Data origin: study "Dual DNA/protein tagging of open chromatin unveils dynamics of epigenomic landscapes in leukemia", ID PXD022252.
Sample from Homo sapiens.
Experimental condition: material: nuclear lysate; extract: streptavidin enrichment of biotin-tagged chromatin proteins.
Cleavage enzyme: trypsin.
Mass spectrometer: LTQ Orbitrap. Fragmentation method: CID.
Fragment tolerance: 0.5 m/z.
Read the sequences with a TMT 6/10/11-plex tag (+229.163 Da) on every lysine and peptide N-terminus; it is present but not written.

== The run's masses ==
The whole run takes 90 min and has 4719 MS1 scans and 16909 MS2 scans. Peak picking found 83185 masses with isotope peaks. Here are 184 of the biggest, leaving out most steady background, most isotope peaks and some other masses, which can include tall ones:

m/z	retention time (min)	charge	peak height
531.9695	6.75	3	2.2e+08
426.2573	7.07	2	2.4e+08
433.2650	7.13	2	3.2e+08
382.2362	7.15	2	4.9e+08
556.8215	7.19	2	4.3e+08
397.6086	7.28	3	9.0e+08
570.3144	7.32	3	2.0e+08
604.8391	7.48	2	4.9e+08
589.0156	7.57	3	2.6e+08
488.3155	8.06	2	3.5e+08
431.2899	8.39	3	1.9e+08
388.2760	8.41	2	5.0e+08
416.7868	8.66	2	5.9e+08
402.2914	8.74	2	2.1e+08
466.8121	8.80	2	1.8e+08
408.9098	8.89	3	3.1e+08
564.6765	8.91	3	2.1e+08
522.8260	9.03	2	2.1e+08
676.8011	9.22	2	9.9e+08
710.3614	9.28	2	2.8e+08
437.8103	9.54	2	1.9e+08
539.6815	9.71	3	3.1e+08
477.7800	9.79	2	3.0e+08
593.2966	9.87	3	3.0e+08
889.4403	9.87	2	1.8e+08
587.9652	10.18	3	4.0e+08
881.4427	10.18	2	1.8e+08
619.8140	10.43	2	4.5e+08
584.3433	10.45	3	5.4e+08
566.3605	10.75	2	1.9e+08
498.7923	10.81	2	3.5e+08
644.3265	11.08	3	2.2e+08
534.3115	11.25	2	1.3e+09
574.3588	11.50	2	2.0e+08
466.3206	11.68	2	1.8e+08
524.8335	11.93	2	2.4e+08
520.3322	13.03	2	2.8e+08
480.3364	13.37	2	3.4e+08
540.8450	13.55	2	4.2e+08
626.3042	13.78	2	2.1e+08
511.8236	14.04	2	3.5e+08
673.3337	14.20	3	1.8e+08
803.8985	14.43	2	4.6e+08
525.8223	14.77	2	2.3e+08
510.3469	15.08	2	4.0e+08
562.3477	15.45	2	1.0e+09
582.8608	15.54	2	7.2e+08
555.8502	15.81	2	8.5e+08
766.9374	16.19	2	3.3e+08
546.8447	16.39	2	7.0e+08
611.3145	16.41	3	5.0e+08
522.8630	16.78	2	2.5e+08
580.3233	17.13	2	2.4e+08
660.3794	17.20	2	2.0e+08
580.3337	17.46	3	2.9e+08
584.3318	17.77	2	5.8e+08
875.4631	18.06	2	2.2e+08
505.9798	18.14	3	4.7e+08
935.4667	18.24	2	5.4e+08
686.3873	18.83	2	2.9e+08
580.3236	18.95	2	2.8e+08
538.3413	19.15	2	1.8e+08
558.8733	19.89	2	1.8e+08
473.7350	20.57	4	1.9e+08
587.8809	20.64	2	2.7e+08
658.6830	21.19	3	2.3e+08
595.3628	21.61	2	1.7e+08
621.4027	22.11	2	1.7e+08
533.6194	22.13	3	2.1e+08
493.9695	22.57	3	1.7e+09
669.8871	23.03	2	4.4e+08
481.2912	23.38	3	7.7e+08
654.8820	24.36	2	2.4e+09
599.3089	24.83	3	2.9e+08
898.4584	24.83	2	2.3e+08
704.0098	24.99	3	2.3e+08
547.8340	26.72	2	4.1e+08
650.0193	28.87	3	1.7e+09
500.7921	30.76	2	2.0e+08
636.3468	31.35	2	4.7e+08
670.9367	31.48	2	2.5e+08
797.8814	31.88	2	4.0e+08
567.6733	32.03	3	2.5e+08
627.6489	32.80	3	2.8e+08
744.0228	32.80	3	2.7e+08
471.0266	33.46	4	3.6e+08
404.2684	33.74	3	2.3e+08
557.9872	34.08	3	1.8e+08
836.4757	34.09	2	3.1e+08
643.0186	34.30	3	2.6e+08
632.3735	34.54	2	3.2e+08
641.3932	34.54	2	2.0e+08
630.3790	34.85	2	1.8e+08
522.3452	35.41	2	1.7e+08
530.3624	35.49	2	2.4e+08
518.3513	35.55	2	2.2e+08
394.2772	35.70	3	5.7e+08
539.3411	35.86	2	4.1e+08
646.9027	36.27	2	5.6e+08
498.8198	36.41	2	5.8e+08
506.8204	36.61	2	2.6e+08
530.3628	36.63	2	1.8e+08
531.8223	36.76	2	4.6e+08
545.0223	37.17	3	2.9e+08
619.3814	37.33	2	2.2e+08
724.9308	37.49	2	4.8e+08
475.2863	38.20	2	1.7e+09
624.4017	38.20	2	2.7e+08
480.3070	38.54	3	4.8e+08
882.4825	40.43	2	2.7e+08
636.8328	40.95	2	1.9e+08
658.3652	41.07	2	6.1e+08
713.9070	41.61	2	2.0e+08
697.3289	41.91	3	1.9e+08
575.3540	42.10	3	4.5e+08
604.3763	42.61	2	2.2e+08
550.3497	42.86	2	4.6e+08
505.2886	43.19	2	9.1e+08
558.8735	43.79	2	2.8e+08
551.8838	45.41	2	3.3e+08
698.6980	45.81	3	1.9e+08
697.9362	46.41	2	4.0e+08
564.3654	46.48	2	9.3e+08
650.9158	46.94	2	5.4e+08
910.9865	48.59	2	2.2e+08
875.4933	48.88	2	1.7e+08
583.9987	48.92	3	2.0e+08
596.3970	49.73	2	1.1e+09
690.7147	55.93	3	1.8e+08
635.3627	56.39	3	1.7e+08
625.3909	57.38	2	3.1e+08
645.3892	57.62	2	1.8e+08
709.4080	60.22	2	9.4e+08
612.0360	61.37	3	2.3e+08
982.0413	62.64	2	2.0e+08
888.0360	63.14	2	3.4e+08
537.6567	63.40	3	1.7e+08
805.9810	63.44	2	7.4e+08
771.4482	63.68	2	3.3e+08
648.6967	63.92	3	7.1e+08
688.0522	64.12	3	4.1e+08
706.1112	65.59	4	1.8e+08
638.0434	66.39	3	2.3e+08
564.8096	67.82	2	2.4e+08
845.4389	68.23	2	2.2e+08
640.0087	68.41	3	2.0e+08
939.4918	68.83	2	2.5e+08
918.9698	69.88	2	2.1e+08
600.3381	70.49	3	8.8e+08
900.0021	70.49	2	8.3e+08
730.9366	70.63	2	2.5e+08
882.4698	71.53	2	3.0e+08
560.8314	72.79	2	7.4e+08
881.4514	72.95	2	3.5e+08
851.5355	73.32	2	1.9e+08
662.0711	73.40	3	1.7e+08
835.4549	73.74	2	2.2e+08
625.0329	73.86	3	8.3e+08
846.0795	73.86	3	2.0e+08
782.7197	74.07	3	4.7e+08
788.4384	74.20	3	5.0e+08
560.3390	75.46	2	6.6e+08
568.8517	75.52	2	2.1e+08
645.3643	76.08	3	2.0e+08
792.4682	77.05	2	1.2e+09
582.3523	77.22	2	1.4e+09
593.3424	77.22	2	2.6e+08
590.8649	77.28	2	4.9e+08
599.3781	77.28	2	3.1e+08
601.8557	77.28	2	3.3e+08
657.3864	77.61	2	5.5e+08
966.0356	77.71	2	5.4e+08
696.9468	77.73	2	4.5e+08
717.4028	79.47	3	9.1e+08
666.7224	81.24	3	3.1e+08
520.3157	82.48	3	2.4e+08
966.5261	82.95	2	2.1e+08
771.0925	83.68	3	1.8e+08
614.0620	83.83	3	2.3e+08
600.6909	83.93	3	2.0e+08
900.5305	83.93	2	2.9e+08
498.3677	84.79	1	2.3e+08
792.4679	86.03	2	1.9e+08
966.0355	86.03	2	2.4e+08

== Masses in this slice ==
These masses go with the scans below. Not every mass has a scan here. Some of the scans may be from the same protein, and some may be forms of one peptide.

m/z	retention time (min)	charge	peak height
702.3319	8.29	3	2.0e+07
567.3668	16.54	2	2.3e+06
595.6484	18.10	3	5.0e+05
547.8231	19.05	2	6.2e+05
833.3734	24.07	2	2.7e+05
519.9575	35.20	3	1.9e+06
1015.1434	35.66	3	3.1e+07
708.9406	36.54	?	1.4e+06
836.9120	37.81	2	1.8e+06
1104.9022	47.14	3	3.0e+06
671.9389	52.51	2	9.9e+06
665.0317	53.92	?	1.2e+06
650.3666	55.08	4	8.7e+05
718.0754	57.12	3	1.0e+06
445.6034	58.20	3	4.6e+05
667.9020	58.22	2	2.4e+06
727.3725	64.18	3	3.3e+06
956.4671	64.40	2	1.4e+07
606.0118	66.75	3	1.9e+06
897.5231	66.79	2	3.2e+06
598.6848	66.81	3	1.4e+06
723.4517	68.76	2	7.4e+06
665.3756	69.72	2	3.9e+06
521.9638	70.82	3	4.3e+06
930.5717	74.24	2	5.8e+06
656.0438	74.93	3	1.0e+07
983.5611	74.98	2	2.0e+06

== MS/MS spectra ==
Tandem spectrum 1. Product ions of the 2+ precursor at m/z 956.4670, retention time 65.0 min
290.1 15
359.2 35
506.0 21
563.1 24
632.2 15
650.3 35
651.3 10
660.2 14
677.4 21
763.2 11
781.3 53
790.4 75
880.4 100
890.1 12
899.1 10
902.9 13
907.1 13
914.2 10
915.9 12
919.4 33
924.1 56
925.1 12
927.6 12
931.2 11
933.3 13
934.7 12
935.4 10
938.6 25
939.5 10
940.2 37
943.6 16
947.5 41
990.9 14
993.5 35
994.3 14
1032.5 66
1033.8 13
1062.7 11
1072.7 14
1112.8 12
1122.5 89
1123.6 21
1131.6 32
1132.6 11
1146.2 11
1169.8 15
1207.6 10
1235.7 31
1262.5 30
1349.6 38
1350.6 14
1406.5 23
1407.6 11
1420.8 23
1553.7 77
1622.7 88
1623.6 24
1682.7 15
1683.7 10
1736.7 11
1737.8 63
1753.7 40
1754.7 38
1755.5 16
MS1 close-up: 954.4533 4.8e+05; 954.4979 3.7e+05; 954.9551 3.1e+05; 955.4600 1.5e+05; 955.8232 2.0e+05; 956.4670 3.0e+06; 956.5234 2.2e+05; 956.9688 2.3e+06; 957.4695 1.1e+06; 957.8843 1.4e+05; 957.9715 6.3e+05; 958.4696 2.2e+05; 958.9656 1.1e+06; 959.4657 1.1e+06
Assigned peaks: 290.1 = y(2) +DR | 563.1 = y(5) +ASD | 677.4 = y(6) +N | 790.4 = y(7) +L | 919.4 = y(8) +E | 1032.5 = y(9) +L | 1131.6 = y(10) +V | 1262.5 = y(11) +M | 1349.6 = y(12) +S | 1406.5 = y(13) +G | 1553.7 = y(14) +F | 359.2 = b(1) +E | 650.3 = b(4) +FGS | 781.3 = b(5) +M | 880.4 = b(6) +V | 993.5 = b(7) +L | 1122.5 = b(8) +E | 1235.7 = b(9) +L | 1420.8 = b(11) +NA | 1622.7 = b(13) +SD | 1737.8 = b(14) +D | 660.2 = y(6)-NH3 | 1207.6 = a(9) | 632.2 = b(4)-H2O or y(11) 2+ | 947.5 = p-H2O 2+ | 651.3 = b(4) iso1 | 994.3 = b(7) iso1 | 1123.6 = b(8) iso1 | 1132.6 = y(10) iso1 | 1350.6 = y(12) iso1 | 1407.6 = y(13) iso1 | 1623.6 = b(13) iso1
Top candidate: EFGSMVLELNASDDR
Probability correct: 99%
From: Replication factor C subunit 5 (RFC5, P40937)

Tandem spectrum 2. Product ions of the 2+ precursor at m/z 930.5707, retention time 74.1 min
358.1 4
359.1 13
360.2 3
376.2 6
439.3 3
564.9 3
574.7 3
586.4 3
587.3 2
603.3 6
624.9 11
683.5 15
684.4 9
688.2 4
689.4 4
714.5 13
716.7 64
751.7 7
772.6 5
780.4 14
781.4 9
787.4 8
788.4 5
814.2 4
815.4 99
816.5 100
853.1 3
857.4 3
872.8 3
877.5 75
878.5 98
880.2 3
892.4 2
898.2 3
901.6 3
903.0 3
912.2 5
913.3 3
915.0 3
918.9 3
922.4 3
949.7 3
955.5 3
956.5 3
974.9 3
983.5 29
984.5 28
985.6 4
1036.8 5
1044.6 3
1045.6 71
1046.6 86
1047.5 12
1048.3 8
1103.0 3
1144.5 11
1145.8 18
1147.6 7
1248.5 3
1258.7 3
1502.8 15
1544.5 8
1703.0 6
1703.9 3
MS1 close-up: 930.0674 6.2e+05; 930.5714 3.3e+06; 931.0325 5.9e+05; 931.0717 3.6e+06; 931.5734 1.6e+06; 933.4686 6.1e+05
Assigned peaks: 376.2 = y(1) +K | 586.4 = y(3) +PL | 683.5 = y(4) +P | 780.4 = y(5) +P | 877.5 = y(6) +P | 1045.6 = y(8) +PA | 1144.5 = y(9) +V | 359.1 = b(1) +E | 603.3 = b(3) +PF | 815.4 = b(5) +LV | 983.5 = b(7) +PA | 358.1 = y(1)-H2O | 688.2 = a(4) | 787.4 = a(5) | 955.5 = a(7) | 360.2 = b(1) iso1 | 781.4 = y(5) iso1
Top candidate: EPFLVPAPPPPLK
Probability correct: 99%
From: 7SK snRNA methylphosphate capping enzyme (MEPCE, Q7L2J0)

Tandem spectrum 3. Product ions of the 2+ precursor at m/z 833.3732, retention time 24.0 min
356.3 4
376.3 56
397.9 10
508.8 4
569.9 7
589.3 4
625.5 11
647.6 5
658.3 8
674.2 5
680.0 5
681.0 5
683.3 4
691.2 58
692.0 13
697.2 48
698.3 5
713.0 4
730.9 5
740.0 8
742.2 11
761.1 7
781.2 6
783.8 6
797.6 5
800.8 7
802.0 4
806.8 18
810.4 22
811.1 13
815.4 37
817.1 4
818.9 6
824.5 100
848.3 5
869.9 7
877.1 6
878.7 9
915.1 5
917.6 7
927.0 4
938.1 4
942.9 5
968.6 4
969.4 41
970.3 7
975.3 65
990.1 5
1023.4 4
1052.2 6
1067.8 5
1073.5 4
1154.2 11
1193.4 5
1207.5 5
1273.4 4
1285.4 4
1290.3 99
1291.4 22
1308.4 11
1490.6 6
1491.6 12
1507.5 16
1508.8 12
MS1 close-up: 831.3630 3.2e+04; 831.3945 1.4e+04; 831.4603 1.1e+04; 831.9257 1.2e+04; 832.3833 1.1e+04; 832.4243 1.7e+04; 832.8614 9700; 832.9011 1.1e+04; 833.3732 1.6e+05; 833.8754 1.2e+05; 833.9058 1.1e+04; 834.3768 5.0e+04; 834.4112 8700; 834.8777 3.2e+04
Assigned peaks: none made
Top candidate: unassigned

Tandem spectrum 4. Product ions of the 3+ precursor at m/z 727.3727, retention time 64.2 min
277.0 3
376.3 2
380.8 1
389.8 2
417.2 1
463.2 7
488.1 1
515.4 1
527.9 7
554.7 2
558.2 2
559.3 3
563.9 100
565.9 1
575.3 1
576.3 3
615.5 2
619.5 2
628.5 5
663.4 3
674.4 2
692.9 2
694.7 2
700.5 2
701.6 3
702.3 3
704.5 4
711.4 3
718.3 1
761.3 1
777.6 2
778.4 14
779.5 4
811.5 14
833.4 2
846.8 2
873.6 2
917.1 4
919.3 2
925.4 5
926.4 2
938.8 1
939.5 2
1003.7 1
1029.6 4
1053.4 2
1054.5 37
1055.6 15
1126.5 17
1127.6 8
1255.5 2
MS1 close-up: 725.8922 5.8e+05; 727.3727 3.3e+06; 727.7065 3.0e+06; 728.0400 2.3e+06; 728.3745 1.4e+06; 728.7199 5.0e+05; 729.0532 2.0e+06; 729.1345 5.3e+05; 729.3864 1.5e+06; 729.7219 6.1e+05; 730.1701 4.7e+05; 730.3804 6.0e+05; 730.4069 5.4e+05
Assigned peaks: 704.5 = y(6) | 833.4 = y(7) +E | 1029.6 = y(9) +PV | 1126.5 = y(10) +P | 563.9 = y(10) 2+ | 1255.5 = y(11) +E | 628.5 = y(11) 2+ | 702.3 = y(12) 2+ +F | 778.4 = b(5) | 925.4 = b(6) +F | 463.2 = b(6) 2+ | 1054.5 = b(7) +E | 576.3 = b(8) 2+ +P | 873.6 = b(14)-H2O 2+ | 779.5 = b(5) iso1 | 926.4 = b(6) iso1 | 1055.6 = b(7) iso1 | 1127.6 = y(10) iso1
Top candidate: ALNSYFEPPVEESALER
Probability correct: 99%
From: Tyrosyl-DNA phosphodiesterase 2 (TDP2, O95551)

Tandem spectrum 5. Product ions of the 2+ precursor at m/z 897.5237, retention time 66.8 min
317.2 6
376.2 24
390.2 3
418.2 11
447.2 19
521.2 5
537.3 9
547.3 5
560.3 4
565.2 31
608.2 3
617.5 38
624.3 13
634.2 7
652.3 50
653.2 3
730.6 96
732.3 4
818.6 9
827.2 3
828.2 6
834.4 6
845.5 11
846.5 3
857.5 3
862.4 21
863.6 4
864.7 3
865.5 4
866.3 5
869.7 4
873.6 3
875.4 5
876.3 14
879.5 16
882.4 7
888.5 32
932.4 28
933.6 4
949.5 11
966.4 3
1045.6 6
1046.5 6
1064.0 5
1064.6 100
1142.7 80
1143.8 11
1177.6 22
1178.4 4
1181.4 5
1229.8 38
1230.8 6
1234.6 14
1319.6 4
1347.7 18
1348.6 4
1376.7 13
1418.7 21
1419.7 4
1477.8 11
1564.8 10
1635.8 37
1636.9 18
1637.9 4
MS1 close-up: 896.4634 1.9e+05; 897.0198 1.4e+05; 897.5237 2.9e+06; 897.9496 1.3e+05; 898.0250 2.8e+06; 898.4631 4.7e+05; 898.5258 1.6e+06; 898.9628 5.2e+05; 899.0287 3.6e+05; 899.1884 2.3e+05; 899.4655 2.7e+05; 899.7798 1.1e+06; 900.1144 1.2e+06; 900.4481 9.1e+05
Assigned peaks: 376.2 = y(1) +K | 447.2 = y(2) +A | 560.3 = y(3) +L | 617.5 = y(4) +G | 845.5 = y(6) +DI | 932.4 = y(7) +S | 1045.6 = y(8) +I | 1142.7 = y(9) +P | 1229.8 = y(10) +S | 1376.7 = y(11) +F | 1477.8 = y(12) +T | 317.2 = b(1) +S | 418.2 = b(2) +T | 565.2 = b(3) +F | 652.3 = b(4) +S | 862.4 = b(6) +PI | 949.5 = b(7) +S | 1064.6 = b(8) +D | 1177.6 = b(9) +I | 1234.6 = b(10) +G | 1347.7 = b(11) +L | 1418.7 = b(12) +A | 547.3 = b(3)-H2O | 634.2 = b(4)-H2O | 732.3 = b(5)-NH3 | 390.2 = a(2) | 537.3 = a(3) | 624.3 = a(4) | 834.4 = a(6) | 1319.6 = a(11) | 730.6 = y(5) or y(12)-H2O 2+ | 888.5 = p-H2O 2+ | 653.2 = b(4) iso1 | 846.5 = y(6) iso1 | 933.6 = y(7) iso1 | 1143.8 = y(9) iso1 | 1178.4 = b(9) iso1 | 1230.8 = y(10) iso1 | 1348.6 = b(11) iso1 | 1419.7 = b(12) iso1
Top candidate: STFSPISDIGLAK
Probability correct: 99%
From: Histone-lysine N-methyltransferase, H3 lysine-79 specific (DOT1L, Q8TEK3)

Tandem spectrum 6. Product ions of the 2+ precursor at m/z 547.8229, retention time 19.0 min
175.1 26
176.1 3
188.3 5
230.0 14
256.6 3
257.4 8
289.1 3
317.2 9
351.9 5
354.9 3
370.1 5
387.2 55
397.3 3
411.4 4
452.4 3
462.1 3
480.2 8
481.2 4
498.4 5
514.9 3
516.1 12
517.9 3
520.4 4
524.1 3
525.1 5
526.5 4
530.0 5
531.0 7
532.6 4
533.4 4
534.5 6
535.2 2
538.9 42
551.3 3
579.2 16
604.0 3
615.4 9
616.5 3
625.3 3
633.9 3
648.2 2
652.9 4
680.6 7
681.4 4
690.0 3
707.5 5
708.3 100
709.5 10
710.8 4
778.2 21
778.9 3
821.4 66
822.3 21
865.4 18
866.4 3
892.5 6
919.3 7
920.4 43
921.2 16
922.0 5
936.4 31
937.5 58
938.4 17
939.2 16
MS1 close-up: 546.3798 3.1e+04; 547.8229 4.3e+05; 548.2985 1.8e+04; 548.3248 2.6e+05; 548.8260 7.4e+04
Assigned peaks: 175.1 = y(1) +R | 387.2 = y(3) +IV | 516.1 = y(4) +E | 615.4 = y(5) +V | 778.2 = y(6) +Y | 317.2 = b(1) +S | 480.2 = b(2) +Y | 579.2 = b(3) +V | 708.3 = b(4) +E | 821.4 = b(5) +I | 920.4 = b(6) +V | 370.1 = y(3)-NH3 | 462.1 = b(2)-H2O | 289.1 = a(1) | 551.3 = a(3) | 538.9 = p-H2O 2+ | 616.5 = y(5) iso1 | 709.5 = b(4) iso1 | 822.3 = b(5) iso1
Top candidate: SYVEIVR
Probability correct: 99%
From: Sorting nexin-33 (SNX33, Q8WV41)

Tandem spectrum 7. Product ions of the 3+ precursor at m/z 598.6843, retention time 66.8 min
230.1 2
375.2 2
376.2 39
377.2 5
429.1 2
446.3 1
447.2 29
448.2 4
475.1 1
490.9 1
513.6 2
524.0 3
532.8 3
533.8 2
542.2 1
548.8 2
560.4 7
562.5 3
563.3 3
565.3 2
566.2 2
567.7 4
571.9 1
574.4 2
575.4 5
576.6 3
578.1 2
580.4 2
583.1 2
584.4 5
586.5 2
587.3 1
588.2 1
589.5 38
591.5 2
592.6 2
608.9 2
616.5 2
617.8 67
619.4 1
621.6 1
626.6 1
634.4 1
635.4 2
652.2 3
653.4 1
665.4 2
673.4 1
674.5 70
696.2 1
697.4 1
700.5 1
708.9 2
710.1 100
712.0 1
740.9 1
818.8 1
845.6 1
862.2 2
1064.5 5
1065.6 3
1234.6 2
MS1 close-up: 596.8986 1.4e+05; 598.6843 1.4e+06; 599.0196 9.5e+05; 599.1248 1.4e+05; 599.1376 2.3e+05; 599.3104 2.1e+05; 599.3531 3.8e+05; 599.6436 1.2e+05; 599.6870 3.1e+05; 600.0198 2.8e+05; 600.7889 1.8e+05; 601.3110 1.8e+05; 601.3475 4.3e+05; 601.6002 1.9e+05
The same neutral mass as scan 5, in a different charge state and at about the same time. Recurring here: scan 5's b(3), b(4), b(8), b(10), y(1), y(2) and y(3).
Assigned peaks: 376.2 = y(1) +K | 447.2 = y(2) +A | 560.4 = y(3) +L | 565.3 = b(3) +STF | 652.2 = b(4) +S | 1064.5 = b(8) | 532.8 = b(8) 2+ | 589.5 = b(9) 2+ +I | 1234.6 = b(10) +G | 617.8 = b(10) 2+ | 674.5 = b(11) 2+ +L | 710.1 = b(12) 2+ +A | 377.2 = y(1) iso1 | 448.2 = y(2) iso1 | 1065.6 = b(8) iso1
Top candidate: STFSPISDIGLAK
Probability correct: 99%
From: Histone-lysine N-methyltransferase, H3 lysine-79 specific (DOT1L, Q8TEK3)

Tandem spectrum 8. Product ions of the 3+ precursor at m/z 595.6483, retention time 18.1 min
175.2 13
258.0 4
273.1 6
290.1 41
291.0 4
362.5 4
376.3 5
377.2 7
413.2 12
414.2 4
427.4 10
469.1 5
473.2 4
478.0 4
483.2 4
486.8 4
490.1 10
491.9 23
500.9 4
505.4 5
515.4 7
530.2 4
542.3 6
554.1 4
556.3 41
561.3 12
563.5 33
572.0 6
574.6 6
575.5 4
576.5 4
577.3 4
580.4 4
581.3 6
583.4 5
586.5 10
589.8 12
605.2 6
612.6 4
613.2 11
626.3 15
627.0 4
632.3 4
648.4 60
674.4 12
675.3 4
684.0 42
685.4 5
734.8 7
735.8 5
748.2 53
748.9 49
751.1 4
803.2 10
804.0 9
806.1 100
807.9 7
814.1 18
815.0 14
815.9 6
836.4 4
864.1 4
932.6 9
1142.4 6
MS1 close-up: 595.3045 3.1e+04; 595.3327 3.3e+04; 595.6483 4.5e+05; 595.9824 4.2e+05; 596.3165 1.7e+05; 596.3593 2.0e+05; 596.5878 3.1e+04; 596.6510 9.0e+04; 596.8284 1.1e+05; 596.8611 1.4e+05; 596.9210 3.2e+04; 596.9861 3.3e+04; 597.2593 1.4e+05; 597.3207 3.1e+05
Assigned peaks: 175.2 = y(1) +R | 290.1 = y(2) +D | 490.1 = y(4) +AE | 561.3 = y(5) +A | 674.4 = y(6) +L | 932.6 = y(8) +EE | 572.0 = y(10) 2+ +PL | 515.4 = b(2) +ER | 427.4 = b(5) 2+ +QPL | 491.9 = b(6) 2+ +E | 556.3 = b(7) 2+ +E | 613.2 = b(8) 2+ +L | 648.4 = b(9) 2+ +A | 684.0 = b(10) 2+ +A | 748.2 = b(11) 2+ +E | 806.1 = b(12) 2+ +D | 473.2 = y(4)-NH3 | 626.3 = b(3)-NH3 | 589.8 = p-H2O 3+ | 675.3 = y(6) iso1
Top candidate: ERQPLEELAAEDR
Probability correct: 99%
From: Formin-like protein 3 (FMNL3, Q8IVF7)

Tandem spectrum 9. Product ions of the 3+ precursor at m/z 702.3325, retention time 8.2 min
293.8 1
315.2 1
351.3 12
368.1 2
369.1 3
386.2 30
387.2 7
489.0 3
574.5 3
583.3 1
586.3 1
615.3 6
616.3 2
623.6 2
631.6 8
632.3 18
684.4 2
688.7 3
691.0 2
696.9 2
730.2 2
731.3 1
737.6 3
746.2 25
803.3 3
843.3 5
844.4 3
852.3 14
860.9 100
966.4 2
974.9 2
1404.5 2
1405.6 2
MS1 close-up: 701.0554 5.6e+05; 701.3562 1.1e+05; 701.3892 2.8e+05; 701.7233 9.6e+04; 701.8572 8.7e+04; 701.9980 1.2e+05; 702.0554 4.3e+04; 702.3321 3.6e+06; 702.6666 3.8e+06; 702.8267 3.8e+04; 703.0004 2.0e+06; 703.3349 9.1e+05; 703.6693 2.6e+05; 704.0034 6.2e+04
Assigned peaks: 615.3 = y(5) | 730.2 = y(6) +D | 843.3 = y(7) +L | 1404.5 = y(12) | 586.3 = b(3) +RAE | 351.3 = b(4) 2+ +D | 489.0 = b(6) 2+ +FQ | 574.5 = b(8) 2+ +GN | 631.6 = b(9) 2+ +D | 746.2 = b(11) 2+ +LD | 803.3 = b(12) 2+ +N | 369.1 = y(3)-NH3 | 386.2 = y(3) or b(1) | 852.3 = y(15)-NH3 2+ or b(13)-NH3 2+ | 616.3 = y(5) iso1 | 731.3 = y(6) iso1 | 844.4 = y(7) iso1
Top candidate: RAEDFQGNDLDNDPNR
Probability correct: 99%
From: Protein SSX2 (SSX2, Q16385)

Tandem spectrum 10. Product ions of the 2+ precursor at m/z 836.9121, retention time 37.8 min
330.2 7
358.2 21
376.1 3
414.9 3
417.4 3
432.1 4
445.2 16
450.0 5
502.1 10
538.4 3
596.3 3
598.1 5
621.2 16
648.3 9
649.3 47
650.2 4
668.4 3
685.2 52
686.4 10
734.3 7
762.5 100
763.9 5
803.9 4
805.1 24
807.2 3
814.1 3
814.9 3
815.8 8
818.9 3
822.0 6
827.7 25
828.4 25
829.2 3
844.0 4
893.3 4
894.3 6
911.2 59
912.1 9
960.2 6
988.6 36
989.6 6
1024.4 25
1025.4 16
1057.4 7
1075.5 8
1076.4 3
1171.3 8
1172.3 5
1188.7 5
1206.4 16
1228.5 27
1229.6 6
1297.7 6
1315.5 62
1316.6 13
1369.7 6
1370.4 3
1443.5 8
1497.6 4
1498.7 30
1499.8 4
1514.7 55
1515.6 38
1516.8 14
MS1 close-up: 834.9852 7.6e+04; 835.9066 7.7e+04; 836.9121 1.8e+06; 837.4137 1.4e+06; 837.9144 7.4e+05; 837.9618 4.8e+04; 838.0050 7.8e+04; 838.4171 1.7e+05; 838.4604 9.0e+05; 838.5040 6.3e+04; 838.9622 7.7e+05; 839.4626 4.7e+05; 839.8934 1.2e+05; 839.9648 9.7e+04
Assigned peaks: 598.1 = y(4) | 685.2 = y(5) +S | 911.2 = y(7) +PE | 1024.4 = y(8) +L | 1171.3 = y(9) +F | 1228.5 = y(10) +G | 1315.5 = y(11) +S | 358.2 = b(1) +Q | 445.2 = b(2) +S | 502.1 = b(3) +G | 649.3 = b(4) +F | 762.5 = b(5) +L | 988.6 = b(7) +PE | 1075.5 = b(8) +S | 1206.4 = b(9) +M | 1369.7 = b(10) +Y | 1498.7 = b(11) +E | 893.3 = y(7)-H2O | 894.3 = y(7)-NH3 | 1057.4 = b(8)-H2O | 1188.7 = b(9)-H2O | 330.2 = a(1) | 417.4 = a(2) | 621.2 = a(4) | 827.7 = p-H2O 2+ | 650.2 = b(4) iso1 | 686.4 = y(5) iso1 | 912.1 = y(7) iso1 | 989.6 = b(7) iso1 | 1025.4 = y(8) iso1 | 1076.4 = b(8) iso1 | 1172.3 = y(9) iso1 | 1229.6 = y(10) iso1 | 1316.6 = y(11) iso1 | 1499.8 = b(11) iso1
Top candidate: QSGFLPESMYER
Probability correct: 99%
From: Chromodomain-helicase-DNA-binding protein 9 (CHD9, Q3L8U1)

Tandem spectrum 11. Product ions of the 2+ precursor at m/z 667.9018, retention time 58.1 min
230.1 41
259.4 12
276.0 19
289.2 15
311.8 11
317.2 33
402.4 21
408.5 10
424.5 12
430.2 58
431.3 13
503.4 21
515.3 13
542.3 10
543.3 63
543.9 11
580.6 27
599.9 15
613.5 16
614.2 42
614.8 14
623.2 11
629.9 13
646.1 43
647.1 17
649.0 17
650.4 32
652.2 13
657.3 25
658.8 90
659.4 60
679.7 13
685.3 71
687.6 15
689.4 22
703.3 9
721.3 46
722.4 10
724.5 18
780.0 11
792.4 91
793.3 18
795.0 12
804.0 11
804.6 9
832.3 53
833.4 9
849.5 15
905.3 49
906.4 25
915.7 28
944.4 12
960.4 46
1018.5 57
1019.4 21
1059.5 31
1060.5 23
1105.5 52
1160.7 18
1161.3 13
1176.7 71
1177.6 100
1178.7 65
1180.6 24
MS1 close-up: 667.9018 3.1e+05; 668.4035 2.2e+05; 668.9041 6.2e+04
Assigned peaks: 276.0 = y(2) +TR | 503.4 = y(4) +QV | 650.4 = y(5) +F | 721.3 = y(6) +A | 792.4 = y(7) +A | 905.3 = y(8) +I | 1018.5 = y(9) +L | 317.2 = b(1) +S | 430.2 = b(2) +L | 543.3 = b(3) +I | 614.2 = b(4) +A | 685.3 = b(5) +A | 832.3 = b(6) +F | 960.4 = b(7) +Q | 1059.5 = b(8) +V | 1160.7 = b(9) +T | 703.3 = y(6)-H2O | 289.2 = a(1) | 515.3 = a(3) | 658.8 = p-H2O 2+ | 431.3 = b(2) iso1 | 722.4 = y(6) iso1 | 793.3 = y(7) iso1 | 833.4 = b(6) iso1 | 906.4 = y(8) iso1 | 1019.4 = y(9) iso1 | 1060.5 = b(8) iso1
Top candidate: SLIAAFQVTR
Probability correct: 99%
From: Replication factor C subunit 5 (RFC5, P40937)

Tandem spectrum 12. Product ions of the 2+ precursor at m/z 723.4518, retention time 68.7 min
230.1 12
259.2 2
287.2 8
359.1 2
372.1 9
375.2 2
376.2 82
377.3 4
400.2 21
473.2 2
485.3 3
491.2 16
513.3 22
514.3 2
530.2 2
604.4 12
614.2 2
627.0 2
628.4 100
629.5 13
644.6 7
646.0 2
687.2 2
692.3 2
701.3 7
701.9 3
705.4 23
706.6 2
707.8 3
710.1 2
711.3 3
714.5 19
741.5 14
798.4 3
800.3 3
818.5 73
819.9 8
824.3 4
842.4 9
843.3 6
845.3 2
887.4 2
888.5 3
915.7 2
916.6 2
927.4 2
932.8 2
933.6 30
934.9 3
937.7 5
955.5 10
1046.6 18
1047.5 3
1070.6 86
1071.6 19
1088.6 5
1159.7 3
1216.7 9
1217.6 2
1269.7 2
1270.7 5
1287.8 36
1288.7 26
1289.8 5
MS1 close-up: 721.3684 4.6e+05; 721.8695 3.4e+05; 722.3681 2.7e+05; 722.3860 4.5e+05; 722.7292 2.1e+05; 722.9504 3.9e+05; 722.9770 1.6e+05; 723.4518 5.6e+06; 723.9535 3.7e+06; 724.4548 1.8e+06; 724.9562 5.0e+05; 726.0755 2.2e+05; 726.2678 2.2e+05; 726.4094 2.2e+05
Assigned peaks: 376.2 = y(1) +K | 491.2 = y(2) +D | 604.4 = y(3) +L | 705.4 = y(4) +T | 818.5 = y(5) +L | 933.6 = y(6) +D | 1046.6 = y(7) +I | 1159.7 = y(8) +L | 287.2 = b(1) +G | 400.2 = b(2) +L | 513.3 = b(3) +I | 628.4 = b(4) +D | 741.5 = b(5) +L | 842.4 = b(6) +T | 955.5 = b(7) +L | 1070.6 = b(8) +D | 473.2 = y(2)-H2O | 937.7 = b(7)-H2O | 259.2 = a(1) | 372.1 = a(2) | 485.3 = a(3) | 714.5 = p-H2O 2+ | 377.3 = y(1) iso1 | 514.3 = b(3) iso1 | 629.5 = b(4) iso1 | 843.3 = b(6) iso1 | 1047.5 = y(7) iso1 | 1071.6 = b(8) iso1
Top candidate: GLIDLTLDK
Probability correct: 99%
From: Interferon-related developmental regulator 1 (IFRD1, O00458)

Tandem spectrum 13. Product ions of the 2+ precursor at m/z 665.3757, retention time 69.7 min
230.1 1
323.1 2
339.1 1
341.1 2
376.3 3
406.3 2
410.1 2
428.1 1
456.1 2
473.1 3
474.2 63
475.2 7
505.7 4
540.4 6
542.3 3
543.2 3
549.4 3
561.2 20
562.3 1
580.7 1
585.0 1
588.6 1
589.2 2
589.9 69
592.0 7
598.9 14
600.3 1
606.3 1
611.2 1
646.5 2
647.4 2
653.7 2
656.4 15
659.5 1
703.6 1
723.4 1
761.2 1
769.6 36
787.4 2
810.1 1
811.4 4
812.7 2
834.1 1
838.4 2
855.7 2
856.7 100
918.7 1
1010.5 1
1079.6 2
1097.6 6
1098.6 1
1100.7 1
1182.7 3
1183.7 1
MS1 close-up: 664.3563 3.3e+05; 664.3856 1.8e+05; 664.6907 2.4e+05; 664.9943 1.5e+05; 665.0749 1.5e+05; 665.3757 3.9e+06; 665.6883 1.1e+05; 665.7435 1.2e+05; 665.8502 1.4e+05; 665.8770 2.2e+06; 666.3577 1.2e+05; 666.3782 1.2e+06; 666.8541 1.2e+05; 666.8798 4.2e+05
Assigned peaks: 474.2 = y(5) | 561.2 = y(6) +S | 656.4 = b(4) | 769.6 = b(5) +L | 856.7 = b(6) +S | 1097.6 = b(9) +PGS | 475.2 = y(5) iso1 | 562.3 = y(6) iso1 | 1098.6 = b(9) iso1
Top candidate: IAELLSPGSVD
Probability correct: 99%
From: Serpin B6 (SERPINB6, P35237)

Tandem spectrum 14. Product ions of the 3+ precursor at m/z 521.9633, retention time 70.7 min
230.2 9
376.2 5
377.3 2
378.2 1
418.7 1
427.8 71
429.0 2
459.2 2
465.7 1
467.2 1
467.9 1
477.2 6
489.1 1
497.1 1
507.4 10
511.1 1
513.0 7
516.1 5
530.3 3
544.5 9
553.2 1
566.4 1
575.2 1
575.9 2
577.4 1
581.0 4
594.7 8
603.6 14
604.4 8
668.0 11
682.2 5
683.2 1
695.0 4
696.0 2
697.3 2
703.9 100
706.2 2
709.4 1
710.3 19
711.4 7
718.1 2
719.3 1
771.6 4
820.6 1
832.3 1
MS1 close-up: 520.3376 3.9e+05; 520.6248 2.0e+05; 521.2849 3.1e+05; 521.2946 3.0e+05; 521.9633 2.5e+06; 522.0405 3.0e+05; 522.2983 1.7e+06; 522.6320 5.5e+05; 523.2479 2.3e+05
Assigned peaks: 376.2 = y(1) +K | 477.2 = y(2) +T | 544.5 = b(7) 2+ | 594.7 = b(8) 2+ or y(8) 2+ | 516.1 = p-H2O 3+
Top candidate: FGFEIIETK + a sodium ion in place of a proton (+21.982 Da) (site open)
Probability correct: 40%
From: N-alpha-acetyltransferase 50 (NAA50, Q9GZZ1), if the peptide is right

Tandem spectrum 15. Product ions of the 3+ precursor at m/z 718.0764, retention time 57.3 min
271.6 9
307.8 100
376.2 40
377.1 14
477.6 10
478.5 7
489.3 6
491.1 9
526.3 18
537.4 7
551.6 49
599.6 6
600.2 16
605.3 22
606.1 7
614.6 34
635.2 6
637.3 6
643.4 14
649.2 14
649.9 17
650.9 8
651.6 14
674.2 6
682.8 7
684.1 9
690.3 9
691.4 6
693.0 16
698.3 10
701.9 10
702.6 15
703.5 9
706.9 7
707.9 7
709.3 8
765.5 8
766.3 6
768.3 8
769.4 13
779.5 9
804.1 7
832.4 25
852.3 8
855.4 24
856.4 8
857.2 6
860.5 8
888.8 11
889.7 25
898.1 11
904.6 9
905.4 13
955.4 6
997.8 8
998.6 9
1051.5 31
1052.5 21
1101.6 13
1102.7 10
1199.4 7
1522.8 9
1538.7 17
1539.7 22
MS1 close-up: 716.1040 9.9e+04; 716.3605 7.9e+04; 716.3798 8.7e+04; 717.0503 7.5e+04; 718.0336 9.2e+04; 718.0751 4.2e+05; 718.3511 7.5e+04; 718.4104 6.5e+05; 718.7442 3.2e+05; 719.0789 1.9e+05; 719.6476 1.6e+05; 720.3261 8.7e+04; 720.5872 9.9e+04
Assigned peaks: 376.2 = y(1) +K | 491.1 = y(2) +D | 605.3 = y(3) +N | 768.3 = y(4) +Y | 855.4 = y(5) +S | 1051.5 = y(7) +PV | 526.3 = y(7) 2+ | 1538.7 = y(11) | 307.8 = b(3) 2+ +RLN[+0.9840] | 1101.6 = b(7) | 551.6 = b(7) 2+ | 649.2 = b(9) 2+ +PV | 693.0 = b(10) 2+ +S | 888.8 = b(13) 2+ +YND | 684.1 = b(10)-H2O 2+ | 765.5 = b(11)-H2O 2+ | 600.2 = y(8) 2+ or b(8) 2+ | 377.1 = y(1) iso1 | 856.4 = y(5) iso1 | 1052.5 = y(7) iso1 | 1102.7 = b(7) iso1
Top candidate: RLN[+0.9840]QVIFPVSYNDK
Probability correct: 95%
From: N-alpha-acetyltransferase 50 (NAA50, Q9GZZ1)

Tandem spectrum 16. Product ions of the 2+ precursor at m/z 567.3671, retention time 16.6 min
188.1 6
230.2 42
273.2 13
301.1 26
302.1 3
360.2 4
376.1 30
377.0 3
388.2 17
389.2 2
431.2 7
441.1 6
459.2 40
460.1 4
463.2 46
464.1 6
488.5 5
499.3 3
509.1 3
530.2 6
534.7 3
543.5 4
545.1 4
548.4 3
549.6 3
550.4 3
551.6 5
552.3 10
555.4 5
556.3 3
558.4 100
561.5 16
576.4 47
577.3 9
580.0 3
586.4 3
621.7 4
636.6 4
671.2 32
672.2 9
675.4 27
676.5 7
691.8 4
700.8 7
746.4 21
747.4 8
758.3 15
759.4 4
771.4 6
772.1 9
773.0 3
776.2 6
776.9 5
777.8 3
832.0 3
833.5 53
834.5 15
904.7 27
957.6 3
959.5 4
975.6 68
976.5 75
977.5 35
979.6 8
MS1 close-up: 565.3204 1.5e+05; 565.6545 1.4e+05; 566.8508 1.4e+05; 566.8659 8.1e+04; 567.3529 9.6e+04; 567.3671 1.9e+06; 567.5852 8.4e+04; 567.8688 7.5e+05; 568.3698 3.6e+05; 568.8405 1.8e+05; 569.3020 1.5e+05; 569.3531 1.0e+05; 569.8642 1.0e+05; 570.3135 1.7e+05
Assigned peaks: 376.1 = y(1) +K | 463.2 = y(2) +S | 576.4 = y(3) +L | 675.4 = y(4) +V | 746.4 = y(5) +A | 833.5 = y(6) +S | 301.1 = b(1) +A | 388.2 = b(2) +S | 459.2 = b(3) +A | 671.2 = b(5) +VL | 758.3 = b(6) +S | 441.1 = b(3)-H2O | 273.2 = a(1) | 360.2 = a(2) | 431.2 = a(3) | 558.4 = p-H2O 2+ | 377.0 = y(1) iso1 | 389.2 = b(2) iso1 | 460.1 = b(3) iso1 | 464.1 = y(2) iso1 | 577.3 = y(3) iso1 | 672.2 = b(5) iso1 | 676.5 = y(4) iso1 | 747.4 = y(5) iso1 | 759.4 = b(6) iso1 | 834.5 = y(6) iso1
Top candidate: ASAVLSK
Probability correct: 99%
From: Separin (ESPL1, Q14674)

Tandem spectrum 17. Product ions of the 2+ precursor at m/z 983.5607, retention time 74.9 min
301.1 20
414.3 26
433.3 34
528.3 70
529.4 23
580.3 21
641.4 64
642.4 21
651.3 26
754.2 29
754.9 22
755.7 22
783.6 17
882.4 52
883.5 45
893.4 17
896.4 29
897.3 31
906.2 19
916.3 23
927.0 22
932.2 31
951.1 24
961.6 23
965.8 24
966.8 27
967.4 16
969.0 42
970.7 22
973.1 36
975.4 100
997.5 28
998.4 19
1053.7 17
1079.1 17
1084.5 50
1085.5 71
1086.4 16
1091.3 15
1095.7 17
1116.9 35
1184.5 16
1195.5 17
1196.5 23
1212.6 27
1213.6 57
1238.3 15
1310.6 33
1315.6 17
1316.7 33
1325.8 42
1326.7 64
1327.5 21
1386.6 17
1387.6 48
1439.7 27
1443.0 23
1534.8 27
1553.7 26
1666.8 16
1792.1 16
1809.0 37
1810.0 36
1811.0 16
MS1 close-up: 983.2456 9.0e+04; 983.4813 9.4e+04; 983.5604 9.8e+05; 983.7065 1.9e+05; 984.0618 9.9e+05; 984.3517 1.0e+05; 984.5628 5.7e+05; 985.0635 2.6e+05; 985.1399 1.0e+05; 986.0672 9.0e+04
Assigned peaks: 433.3 = y(2) +GK | 580.3 = y(3) +F | 651.3 = y(4) +A | 896.4 = y(6) +NM | 997.5 = y(7) +T | 1084.5 = y(8) +S | 1212.6 = y(9) +Q | 1325.8 = y(10) +L | 301.1 = b(1) +A | 414.3 = b(2) +L | 528.3 = b(3) +N | 641.4 = b(4) +I | 882.4 = b(6) +LQ | 1184.5 = b(9) +STN | 1315.6 = b(10) +M | 1386.6 = b(11) +A | 1195.5 = y(9)-NH3 | 1534.8 = y(12)-H2O | 975.4 = p-NH3 2+ | 529.4 = b(3) iso1 | 642.4 = b(4) iso1 | 998.4 = y(7) iso1
Top candidate: ALNILQSTNMAFGK
Probability correct: 99%
From: Replication factor C subunit 5 (RFC5, P40937)

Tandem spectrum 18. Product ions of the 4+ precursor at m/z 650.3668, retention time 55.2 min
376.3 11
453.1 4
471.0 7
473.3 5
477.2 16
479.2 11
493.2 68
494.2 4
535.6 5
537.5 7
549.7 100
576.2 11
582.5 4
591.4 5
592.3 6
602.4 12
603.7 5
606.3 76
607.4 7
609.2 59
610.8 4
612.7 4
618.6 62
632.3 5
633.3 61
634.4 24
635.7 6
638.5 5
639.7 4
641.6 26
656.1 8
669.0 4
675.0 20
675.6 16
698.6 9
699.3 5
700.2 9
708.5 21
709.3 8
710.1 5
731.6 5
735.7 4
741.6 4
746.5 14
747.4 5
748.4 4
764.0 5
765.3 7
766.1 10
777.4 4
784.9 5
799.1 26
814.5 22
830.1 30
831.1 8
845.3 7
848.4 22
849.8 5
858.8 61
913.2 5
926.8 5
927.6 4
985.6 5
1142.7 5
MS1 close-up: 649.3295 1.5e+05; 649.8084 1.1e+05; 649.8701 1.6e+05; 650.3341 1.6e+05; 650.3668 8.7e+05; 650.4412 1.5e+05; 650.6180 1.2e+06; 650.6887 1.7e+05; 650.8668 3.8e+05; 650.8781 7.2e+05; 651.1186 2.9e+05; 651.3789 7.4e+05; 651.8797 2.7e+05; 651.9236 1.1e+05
Assigned peaks: 376.3 = y(1) +K | 477.2 = y(2) +T | 576.2 = y(3) +V | 633.3 = y(4) +G | 746.5 = y(5) +L | 913.2 = y(15) 2+ | 609.2 = y(15) 3+ | 765.3 = b(12) 2+ | 830.1 = b(13) 2+ +E | 858.8 = b(14) 2+ +G | 618.6 = b(15) 3+ +H | 675.0 = b(17) 3+ +LG | 814.5 = b(6)-NH3 | 698.6 = y(11) 2+ or y(18)-H2O 3+ | 700.2 = b(11)-H2O 2+ or b(11)-NH3 2+ | 634.4 = y(4) iso1 | 747.4 = y(5) iso1
Top candidate: RTGETGIEETILEGHLGVTK
Probability correct: 99%
From: Ubiquitin carboxyl-terminal hydrolase 9X (USP9X, Q93008)

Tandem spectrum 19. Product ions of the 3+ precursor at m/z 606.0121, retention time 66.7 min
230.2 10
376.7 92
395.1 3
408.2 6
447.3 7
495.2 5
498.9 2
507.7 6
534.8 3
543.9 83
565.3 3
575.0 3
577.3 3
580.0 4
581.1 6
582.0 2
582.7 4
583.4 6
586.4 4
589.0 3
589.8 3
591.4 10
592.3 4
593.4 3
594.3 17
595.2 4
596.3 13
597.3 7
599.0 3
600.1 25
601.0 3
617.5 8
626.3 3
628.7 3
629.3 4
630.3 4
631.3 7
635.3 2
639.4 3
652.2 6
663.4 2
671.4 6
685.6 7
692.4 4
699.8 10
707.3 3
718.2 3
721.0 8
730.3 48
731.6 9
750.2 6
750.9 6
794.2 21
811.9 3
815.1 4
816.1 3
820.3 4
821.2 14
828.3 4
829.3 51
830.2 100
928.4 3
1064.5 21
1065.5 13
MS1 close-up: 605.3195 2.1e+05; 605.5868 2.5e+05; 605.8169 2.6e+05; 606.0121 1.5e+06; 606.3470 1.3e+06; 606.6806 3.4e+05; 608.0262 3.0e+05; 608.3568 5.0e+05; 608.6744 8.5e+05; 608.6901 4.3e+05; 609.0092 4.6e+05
Against scan 5, the neutral mass is about 21.98 Da heavier. Shared peaks include that scan's b(3), b(4), y(2) and y(4).
Assigned peaks: 447.3 = y(2) +AK | 617.5 = y(4) +GL | 730.3 = y(5) +I | 699.8 = y(11) 2+ | 565.3 = b(3) +STF | 652.2 = b(4) +S | 543.9 = b(8) 2+ | 721.0 = b(12) 2+ | 591.4 = b(9)-H2O 2+
Top candidate: STFSPISDIGLAK, carrying a sodium ion in place of a proton (+21.982 Da) at an undetermined site
Probability correct: 90%
From: Histone-lysine N-methyltransferase, H3 lysine-79 specific (DOT1L, Q8TEK3)

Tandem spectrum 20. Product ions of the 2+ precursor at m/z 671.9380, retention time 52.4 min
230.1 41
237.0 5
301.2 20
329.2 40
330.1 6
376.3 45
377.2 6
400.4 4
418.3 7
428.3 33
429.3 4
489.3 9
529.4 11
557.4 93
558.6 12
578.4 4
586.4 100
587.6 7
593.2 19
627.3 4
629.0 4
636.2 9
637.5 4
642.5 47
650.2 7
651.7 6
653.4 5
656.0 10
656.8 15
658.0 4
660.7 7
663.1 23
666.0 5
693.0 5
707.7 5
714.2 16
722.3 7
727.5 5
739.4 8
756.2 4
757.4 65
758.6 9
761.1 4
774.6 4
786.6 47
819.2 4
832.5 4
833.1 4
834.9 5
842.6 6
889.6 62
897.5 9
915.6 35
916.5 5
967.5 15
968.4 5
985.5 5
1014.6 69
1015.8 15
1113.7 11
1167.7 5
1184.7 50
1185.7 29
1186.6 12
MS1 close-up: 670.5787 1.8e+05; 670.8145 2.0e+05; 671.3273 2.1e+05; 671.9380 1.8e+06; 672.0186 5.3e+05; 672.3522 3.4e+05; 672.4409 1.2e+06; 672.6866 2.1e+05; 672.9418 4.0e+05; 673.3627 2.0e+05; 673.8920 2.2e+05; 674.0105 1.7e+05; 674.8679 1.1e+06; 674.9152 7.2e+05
Assigned peaks: 376.3 = y(1) +K | 489.3 = y(2) +L | 586.4 = y(3) +P | 786.6 = y(5) +LS | 915.6 = y(6) +E | 1014.6 = y(7) +V | 329.2 = b(1) +V | 428.3 = b(2) +V | 557.4 = b(3) +E | 757.4 = b(5) +LS | 967.5 = b(7) +PL | 897.5 = y(6)-H2O | 739.4 = b(5)-H2O | 301.2 = a(1) | 400.4 = a(2) | 529.4 = a(3) | 663.1 = p-H2O 2+ | 377.2 = y(1) iso1 | 429.3 = b(2) iso1 | 587.6 = y(3) iso1 | 758.6 = b(5) iso1 | 916.5 = y(6) iso1 | 968.4 = b(7) iso1 | 1015.8 = y(7) iso1
Top candidate: VVELSPLK
Probability correct: 98%
From: Histone-lysine N-methyltransferase, H3 lysine-79 specific (DOT1L, Q8TEK3)

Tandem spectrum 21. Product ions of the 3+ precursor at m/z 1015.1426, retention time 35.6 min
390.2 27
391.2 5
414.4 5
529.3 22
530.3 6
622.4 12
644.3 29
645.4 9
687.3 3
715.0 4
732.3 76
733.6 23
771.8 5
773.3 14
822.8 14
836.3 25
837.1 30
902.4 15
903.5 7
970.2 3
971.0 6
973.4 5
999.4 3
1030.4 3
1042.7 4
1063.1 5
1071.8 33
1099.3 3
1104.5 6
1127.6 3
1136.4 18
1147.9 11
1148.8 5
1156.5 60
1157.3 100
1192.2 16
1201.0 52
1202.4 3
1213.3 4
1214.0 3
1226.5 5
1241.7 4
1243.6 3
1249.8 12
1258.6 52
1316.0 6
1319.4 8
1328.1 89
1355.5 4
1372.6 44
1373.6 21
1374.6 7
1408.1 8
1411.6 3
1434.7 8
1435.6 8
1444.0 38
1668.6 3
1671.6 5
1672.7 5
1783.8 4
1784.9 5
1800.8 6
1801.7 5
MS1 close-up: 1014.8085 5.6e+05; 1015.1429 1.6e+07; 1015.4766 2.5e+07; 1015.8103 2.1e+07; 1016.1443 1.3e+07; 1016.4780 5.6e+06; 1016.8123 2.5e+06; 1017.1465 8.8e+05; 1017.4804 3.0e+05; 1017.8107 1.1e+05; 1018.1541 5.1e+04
Assigned peaks: 390.2 = y(4) | 732.3 = y(8) | 1104.5 = y(12) | 1372.6 = y(15) +PGN | 687.3 = y(15) 2+ | 1800.8 = y(19) | 1071.8 = y(23) 2+ | 1136.4 = y(24) 2+ +E | 1201.0 = y(25) 2+ +E | 529.3 = b(3) +ALD | 644.3 = b(4) +D | 773.3 = b(5) +E | 902.4 = b(6) +E | 973.4 = b(7) +A | 1243.6 = b(10) +GGR | 622.4 = b(10) 2+ | 1411.6 = b(12) +PA | 771.8 = b(13) 2+ +M | 1671.6 = b(14) +E | 836.3 = b(14) 2+ | 1042.7 = b(19) 2+ | 1099.3 = b(20) 2+ +L | 1156.5 = b(21) 2+ +D | 1213.3 = b(22) 2+ +L | 1241.7 = b(23) 2+ +G | 1328.1 = b(25) 2+ +GD | 1435.6 = b(28) 2+ +SAG | 1783.8 = y(19)-NH3 | 1226.5 = b(10)-NH3 | 1147.9 = b(21)-H2O 2+ or b(21)-NH3 2+ | 391.2 = y(4) iso1 | 530.3 = b(3) iso1 | 645.4 = b(4) iso1 | 903.5 = b(6) iso1 | 1373.6 = y(15) iso1 | 1672.7 = b(14) iso1 | 1784.9 = y(19)-NH3 iso1 | 1801.7 = y(19) iso1
Top candidate: ALDDEEAGGRPAMEPGNGSLDLGGDSAGR
Probability correct: 99%
From: Heterogeneous nuclear ribonucleoprotein U (HNRNPU, Q00839)

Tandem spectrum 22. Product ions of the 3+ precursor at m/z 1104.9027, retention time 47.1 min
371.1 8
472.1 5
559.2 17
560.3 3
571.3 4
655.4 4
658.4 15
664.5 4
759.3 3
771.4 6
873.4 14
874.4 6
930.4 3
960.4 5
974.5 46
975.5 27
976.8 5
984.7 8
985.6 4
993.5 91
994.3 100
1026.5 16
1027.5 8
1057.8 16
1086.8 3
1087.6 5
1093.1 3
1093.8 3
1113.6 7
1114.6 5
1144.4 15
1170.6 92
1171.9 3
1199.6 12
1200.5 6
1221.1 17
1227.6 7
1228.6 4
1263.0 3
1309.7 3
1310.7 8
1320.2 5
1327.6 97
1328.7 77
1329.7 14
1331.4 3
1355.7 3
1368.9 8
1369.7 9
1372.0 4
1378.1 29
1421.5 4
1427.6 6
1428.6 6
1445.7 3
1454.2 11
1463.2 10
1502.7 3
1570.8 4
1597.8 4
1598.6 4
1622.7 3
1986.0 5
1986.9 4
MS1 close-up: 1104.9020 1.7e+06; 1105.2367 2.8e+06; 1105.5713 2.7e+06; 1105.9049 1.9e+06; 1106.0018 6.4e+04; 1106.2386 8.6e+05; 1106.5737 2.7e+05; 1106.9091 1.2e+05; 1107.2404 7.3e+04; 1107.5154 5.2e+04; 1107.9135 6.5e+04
Assigned peaks: 371.1 = y(3) +PVR | 559.2 = y(5) +ST | 771.4 = y(7) +LV | 1026.5 = y(10) +PSA | 1113.6 = y(11) +S | 1355.7 = y(13) +QN | 1502.7 = y(14) +F | 1986.0 = y(19) | 993.5 = y(19) 2+ | 1057.8 = y(20) 2+ +Q | 1170.6 = y(22) 2+ +PQ | 571.3 = b(3) +NQV | 873.4 = b(6) +SSQ | 974.5 = b(7) +T | 1199.6 = b(9) +PQ | 1327.6 = b(10) +Q | 1622.7 = b(13) +PPT | 1144.4 = b(19) 2+ | 1378.1 = b(24) 2+ | 984.7 = y(19)-H2O 2+ | 1309.7 = b(10)-H2O | 1310.7 = b(10)-NH3 | 1368.9 = b(24)-H2O 2+ | 658.4 = y(6) or b(4) | 1463.2 = b(26)-H2O 2+ or b(26)-NH3 2+ | 560.3 = y(5) iso1 | 874.4 = b(6) iso1 | 975.5 = b(7) iso1 | 1027.5 = y(10) iso1 | 1114.6 = y(11) iso1 | 1200.5 = b(9) iso1 | 1328.7 = b(10) iso1 | 1986.9 = y(19) iso1
Top candidate: NQVSSQTPQQPPTSTFQNSPSALVSTPVR
Probability correct: 99%
From: Nuclear receptor corepressor 1 (NCOR1, O75376)

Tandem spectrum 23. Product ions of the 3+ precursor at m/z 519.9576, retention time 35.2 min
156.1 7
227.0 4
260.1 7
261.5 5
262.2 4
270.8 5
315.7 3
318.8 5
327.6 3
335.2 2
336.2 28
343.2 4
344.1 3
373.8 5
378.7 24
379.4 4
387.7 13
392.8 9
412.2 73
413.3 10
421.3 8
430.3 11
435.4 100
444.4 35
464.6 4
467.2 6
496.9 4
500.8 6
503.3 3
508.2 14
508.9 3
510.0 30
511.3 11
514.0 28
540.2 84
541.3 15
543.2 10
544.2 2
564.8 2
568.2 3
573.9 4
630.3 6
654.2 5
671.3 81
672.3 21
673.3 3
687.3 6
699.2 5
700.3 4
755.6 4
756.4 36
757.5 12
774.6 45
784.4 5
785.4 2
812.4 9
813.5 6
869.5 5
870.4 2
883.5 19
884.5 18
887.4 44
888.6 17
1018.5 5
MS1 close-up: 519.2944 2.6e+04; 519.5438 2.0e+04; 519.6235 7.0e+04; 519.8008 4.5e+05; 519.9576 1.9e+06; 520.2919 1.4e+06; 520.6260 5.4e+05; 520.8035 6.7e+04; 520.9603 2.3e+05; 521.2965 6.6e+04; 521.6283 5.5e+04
Assigned peaks: 412.2 = y(4) | 540.2 = y(5) +Q | 671.3 = y(6) +M | 336.2 = y(6) 2+ | 784.4 = y(7) +I | 392.8 = y(7) 2+ | 464.6 = y(9) 2+ +GS | 508.2 = y(10) 2+ +S | 430.3 = b(2) +TV | 543.2 = b(3) +L | 630.3 = b(4) +S | 687.3 = b(5) +G | 774.6 = b(6) +S | 387.7 = b(6) 2+ | 887.4 = b(7) +I | 444.4 = b(7) 2+ | 1018.5 = b(8) +M | 510.0 = b(8) 2+ | 573.9 = b(9) 2+ +Q | 756.4 = b(6)-H2O | 378.7 = b(6)-H2O 2+ | 869.5 = b(7)-H2O | 435.4 = b(7)-H2O 2+ | 514.0 = p-H2O 3+ | 413.3 = y(4) iso1 | 541.3 = y(5) iso1 | 544.2 = b(3) iso1 | 672.3 = y(6) iso1 | 757.5 = b(6)-H2O iso1 | 785.4 = y(7) iso1 | 870.4 = b(7)-H2O iso1 | 888.6 = b(7) iso1
Top candidate: TVLSGSIMQGT[-18.0106]PR
Probability correct: 85%
From: Nuclear receptor corepressor 1 (NCOR1, O75376)

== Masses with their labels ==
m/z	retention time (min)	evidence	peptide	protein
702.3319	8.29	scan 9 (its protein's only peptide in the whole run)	RAEDFQGNDLDNDPNR	SSX2 (rests on one peptide)
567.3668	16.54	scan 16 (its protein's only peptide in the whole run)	ASAVLSK	ESPL1 (rests on one peptide)
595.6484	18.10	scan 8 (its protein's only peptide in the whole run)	ERQPLEELAAEDR	FMNL3 (rests on one peptide)
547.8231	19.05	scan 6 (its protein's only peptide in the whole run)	SYVEIVR	SNX33 (rests on one peptide)
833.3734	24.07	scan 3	unknown	-
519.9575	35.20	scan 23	TVLSGSIMQGT[-18.0106]PR	NCOR1
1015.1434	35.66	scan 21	ALDDEEAGGRPAMEPGNGSLDLGGDSAGR	HNRNPU
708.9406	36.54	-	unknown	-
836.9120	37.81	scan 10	QSGFLPESMYER	CHD9
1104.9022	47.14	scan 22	NQVSSQTPQQPPTSTFQNSPSALVSTPVR	NCOR1
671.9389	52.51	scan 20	VVELSPLK	DOT1L
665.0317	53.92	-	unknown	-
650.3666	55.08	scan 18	RTGETGIEETILEGHLGVTK	USP9X
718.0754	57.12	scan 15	RLN[+0.9840]QVIFPVSYNDK	NAA50
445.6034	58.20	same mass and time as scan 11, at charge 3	SLIAAFQVTR	RFC5
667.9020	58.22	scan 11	SLIAAFQVTR	RFC5
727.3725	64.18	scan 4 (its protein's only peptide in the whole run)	ALNSYFEPPVEESALER	TDP2 (rests on one peptide)
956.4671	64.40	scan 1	EFGSMVLELNASDDR	RFC5
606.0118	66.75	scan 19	STFSPISDIGLAK, carrying a sodium ion in place of a proton (+21.982 Da) at an undetermined site	DOT1L
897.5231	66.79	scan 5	STFSPISDIGLAK	DOT1L
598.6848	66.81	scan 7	STFSPISDIGLAK	DOT1L
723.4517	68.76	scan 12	GLIDLTLDK	IFRD1
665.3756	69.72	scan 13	IAELLSPGSVD	SERPINB6
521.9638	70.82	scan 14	FGFEIIETK plus a sodium ion in place of a proton (+21.982 Da), site not determined (only a guess)	NAA50, if the peptide is right
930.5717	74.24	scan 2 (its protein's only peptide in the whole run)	EPFLVPAPPPPLK	MEPCE (rests on one peptide)
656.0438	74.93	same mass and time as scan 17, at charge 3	ALNILQSTNMAFGK	RFC5
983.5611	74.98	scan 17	ALNILQSTNMAFGK	RFC5

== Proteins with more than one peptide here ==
- Scans 1, 11 and 17: 3 peptides of Replication factor C subunit 5 (RFC5, P40937). These scans cover residues 82-96, 216-229 and 324-333 of its 340 residues.
- Scans 5, 7, 19 and 20: 2 peptides of Histone-lysine N-methyltransferase, H3 lysine-79 specific (DOT1L, Q8TEK3). These scans cover residues 293-300 and 1243-1255 of its 1537 residues.
- Scans 22 and 23: 2 peptides of Nuclear receptor corepressor 1 (NCOR1, O75376). These scans cover residues 1290-1302 and 2066-2094 of its 2440 residues.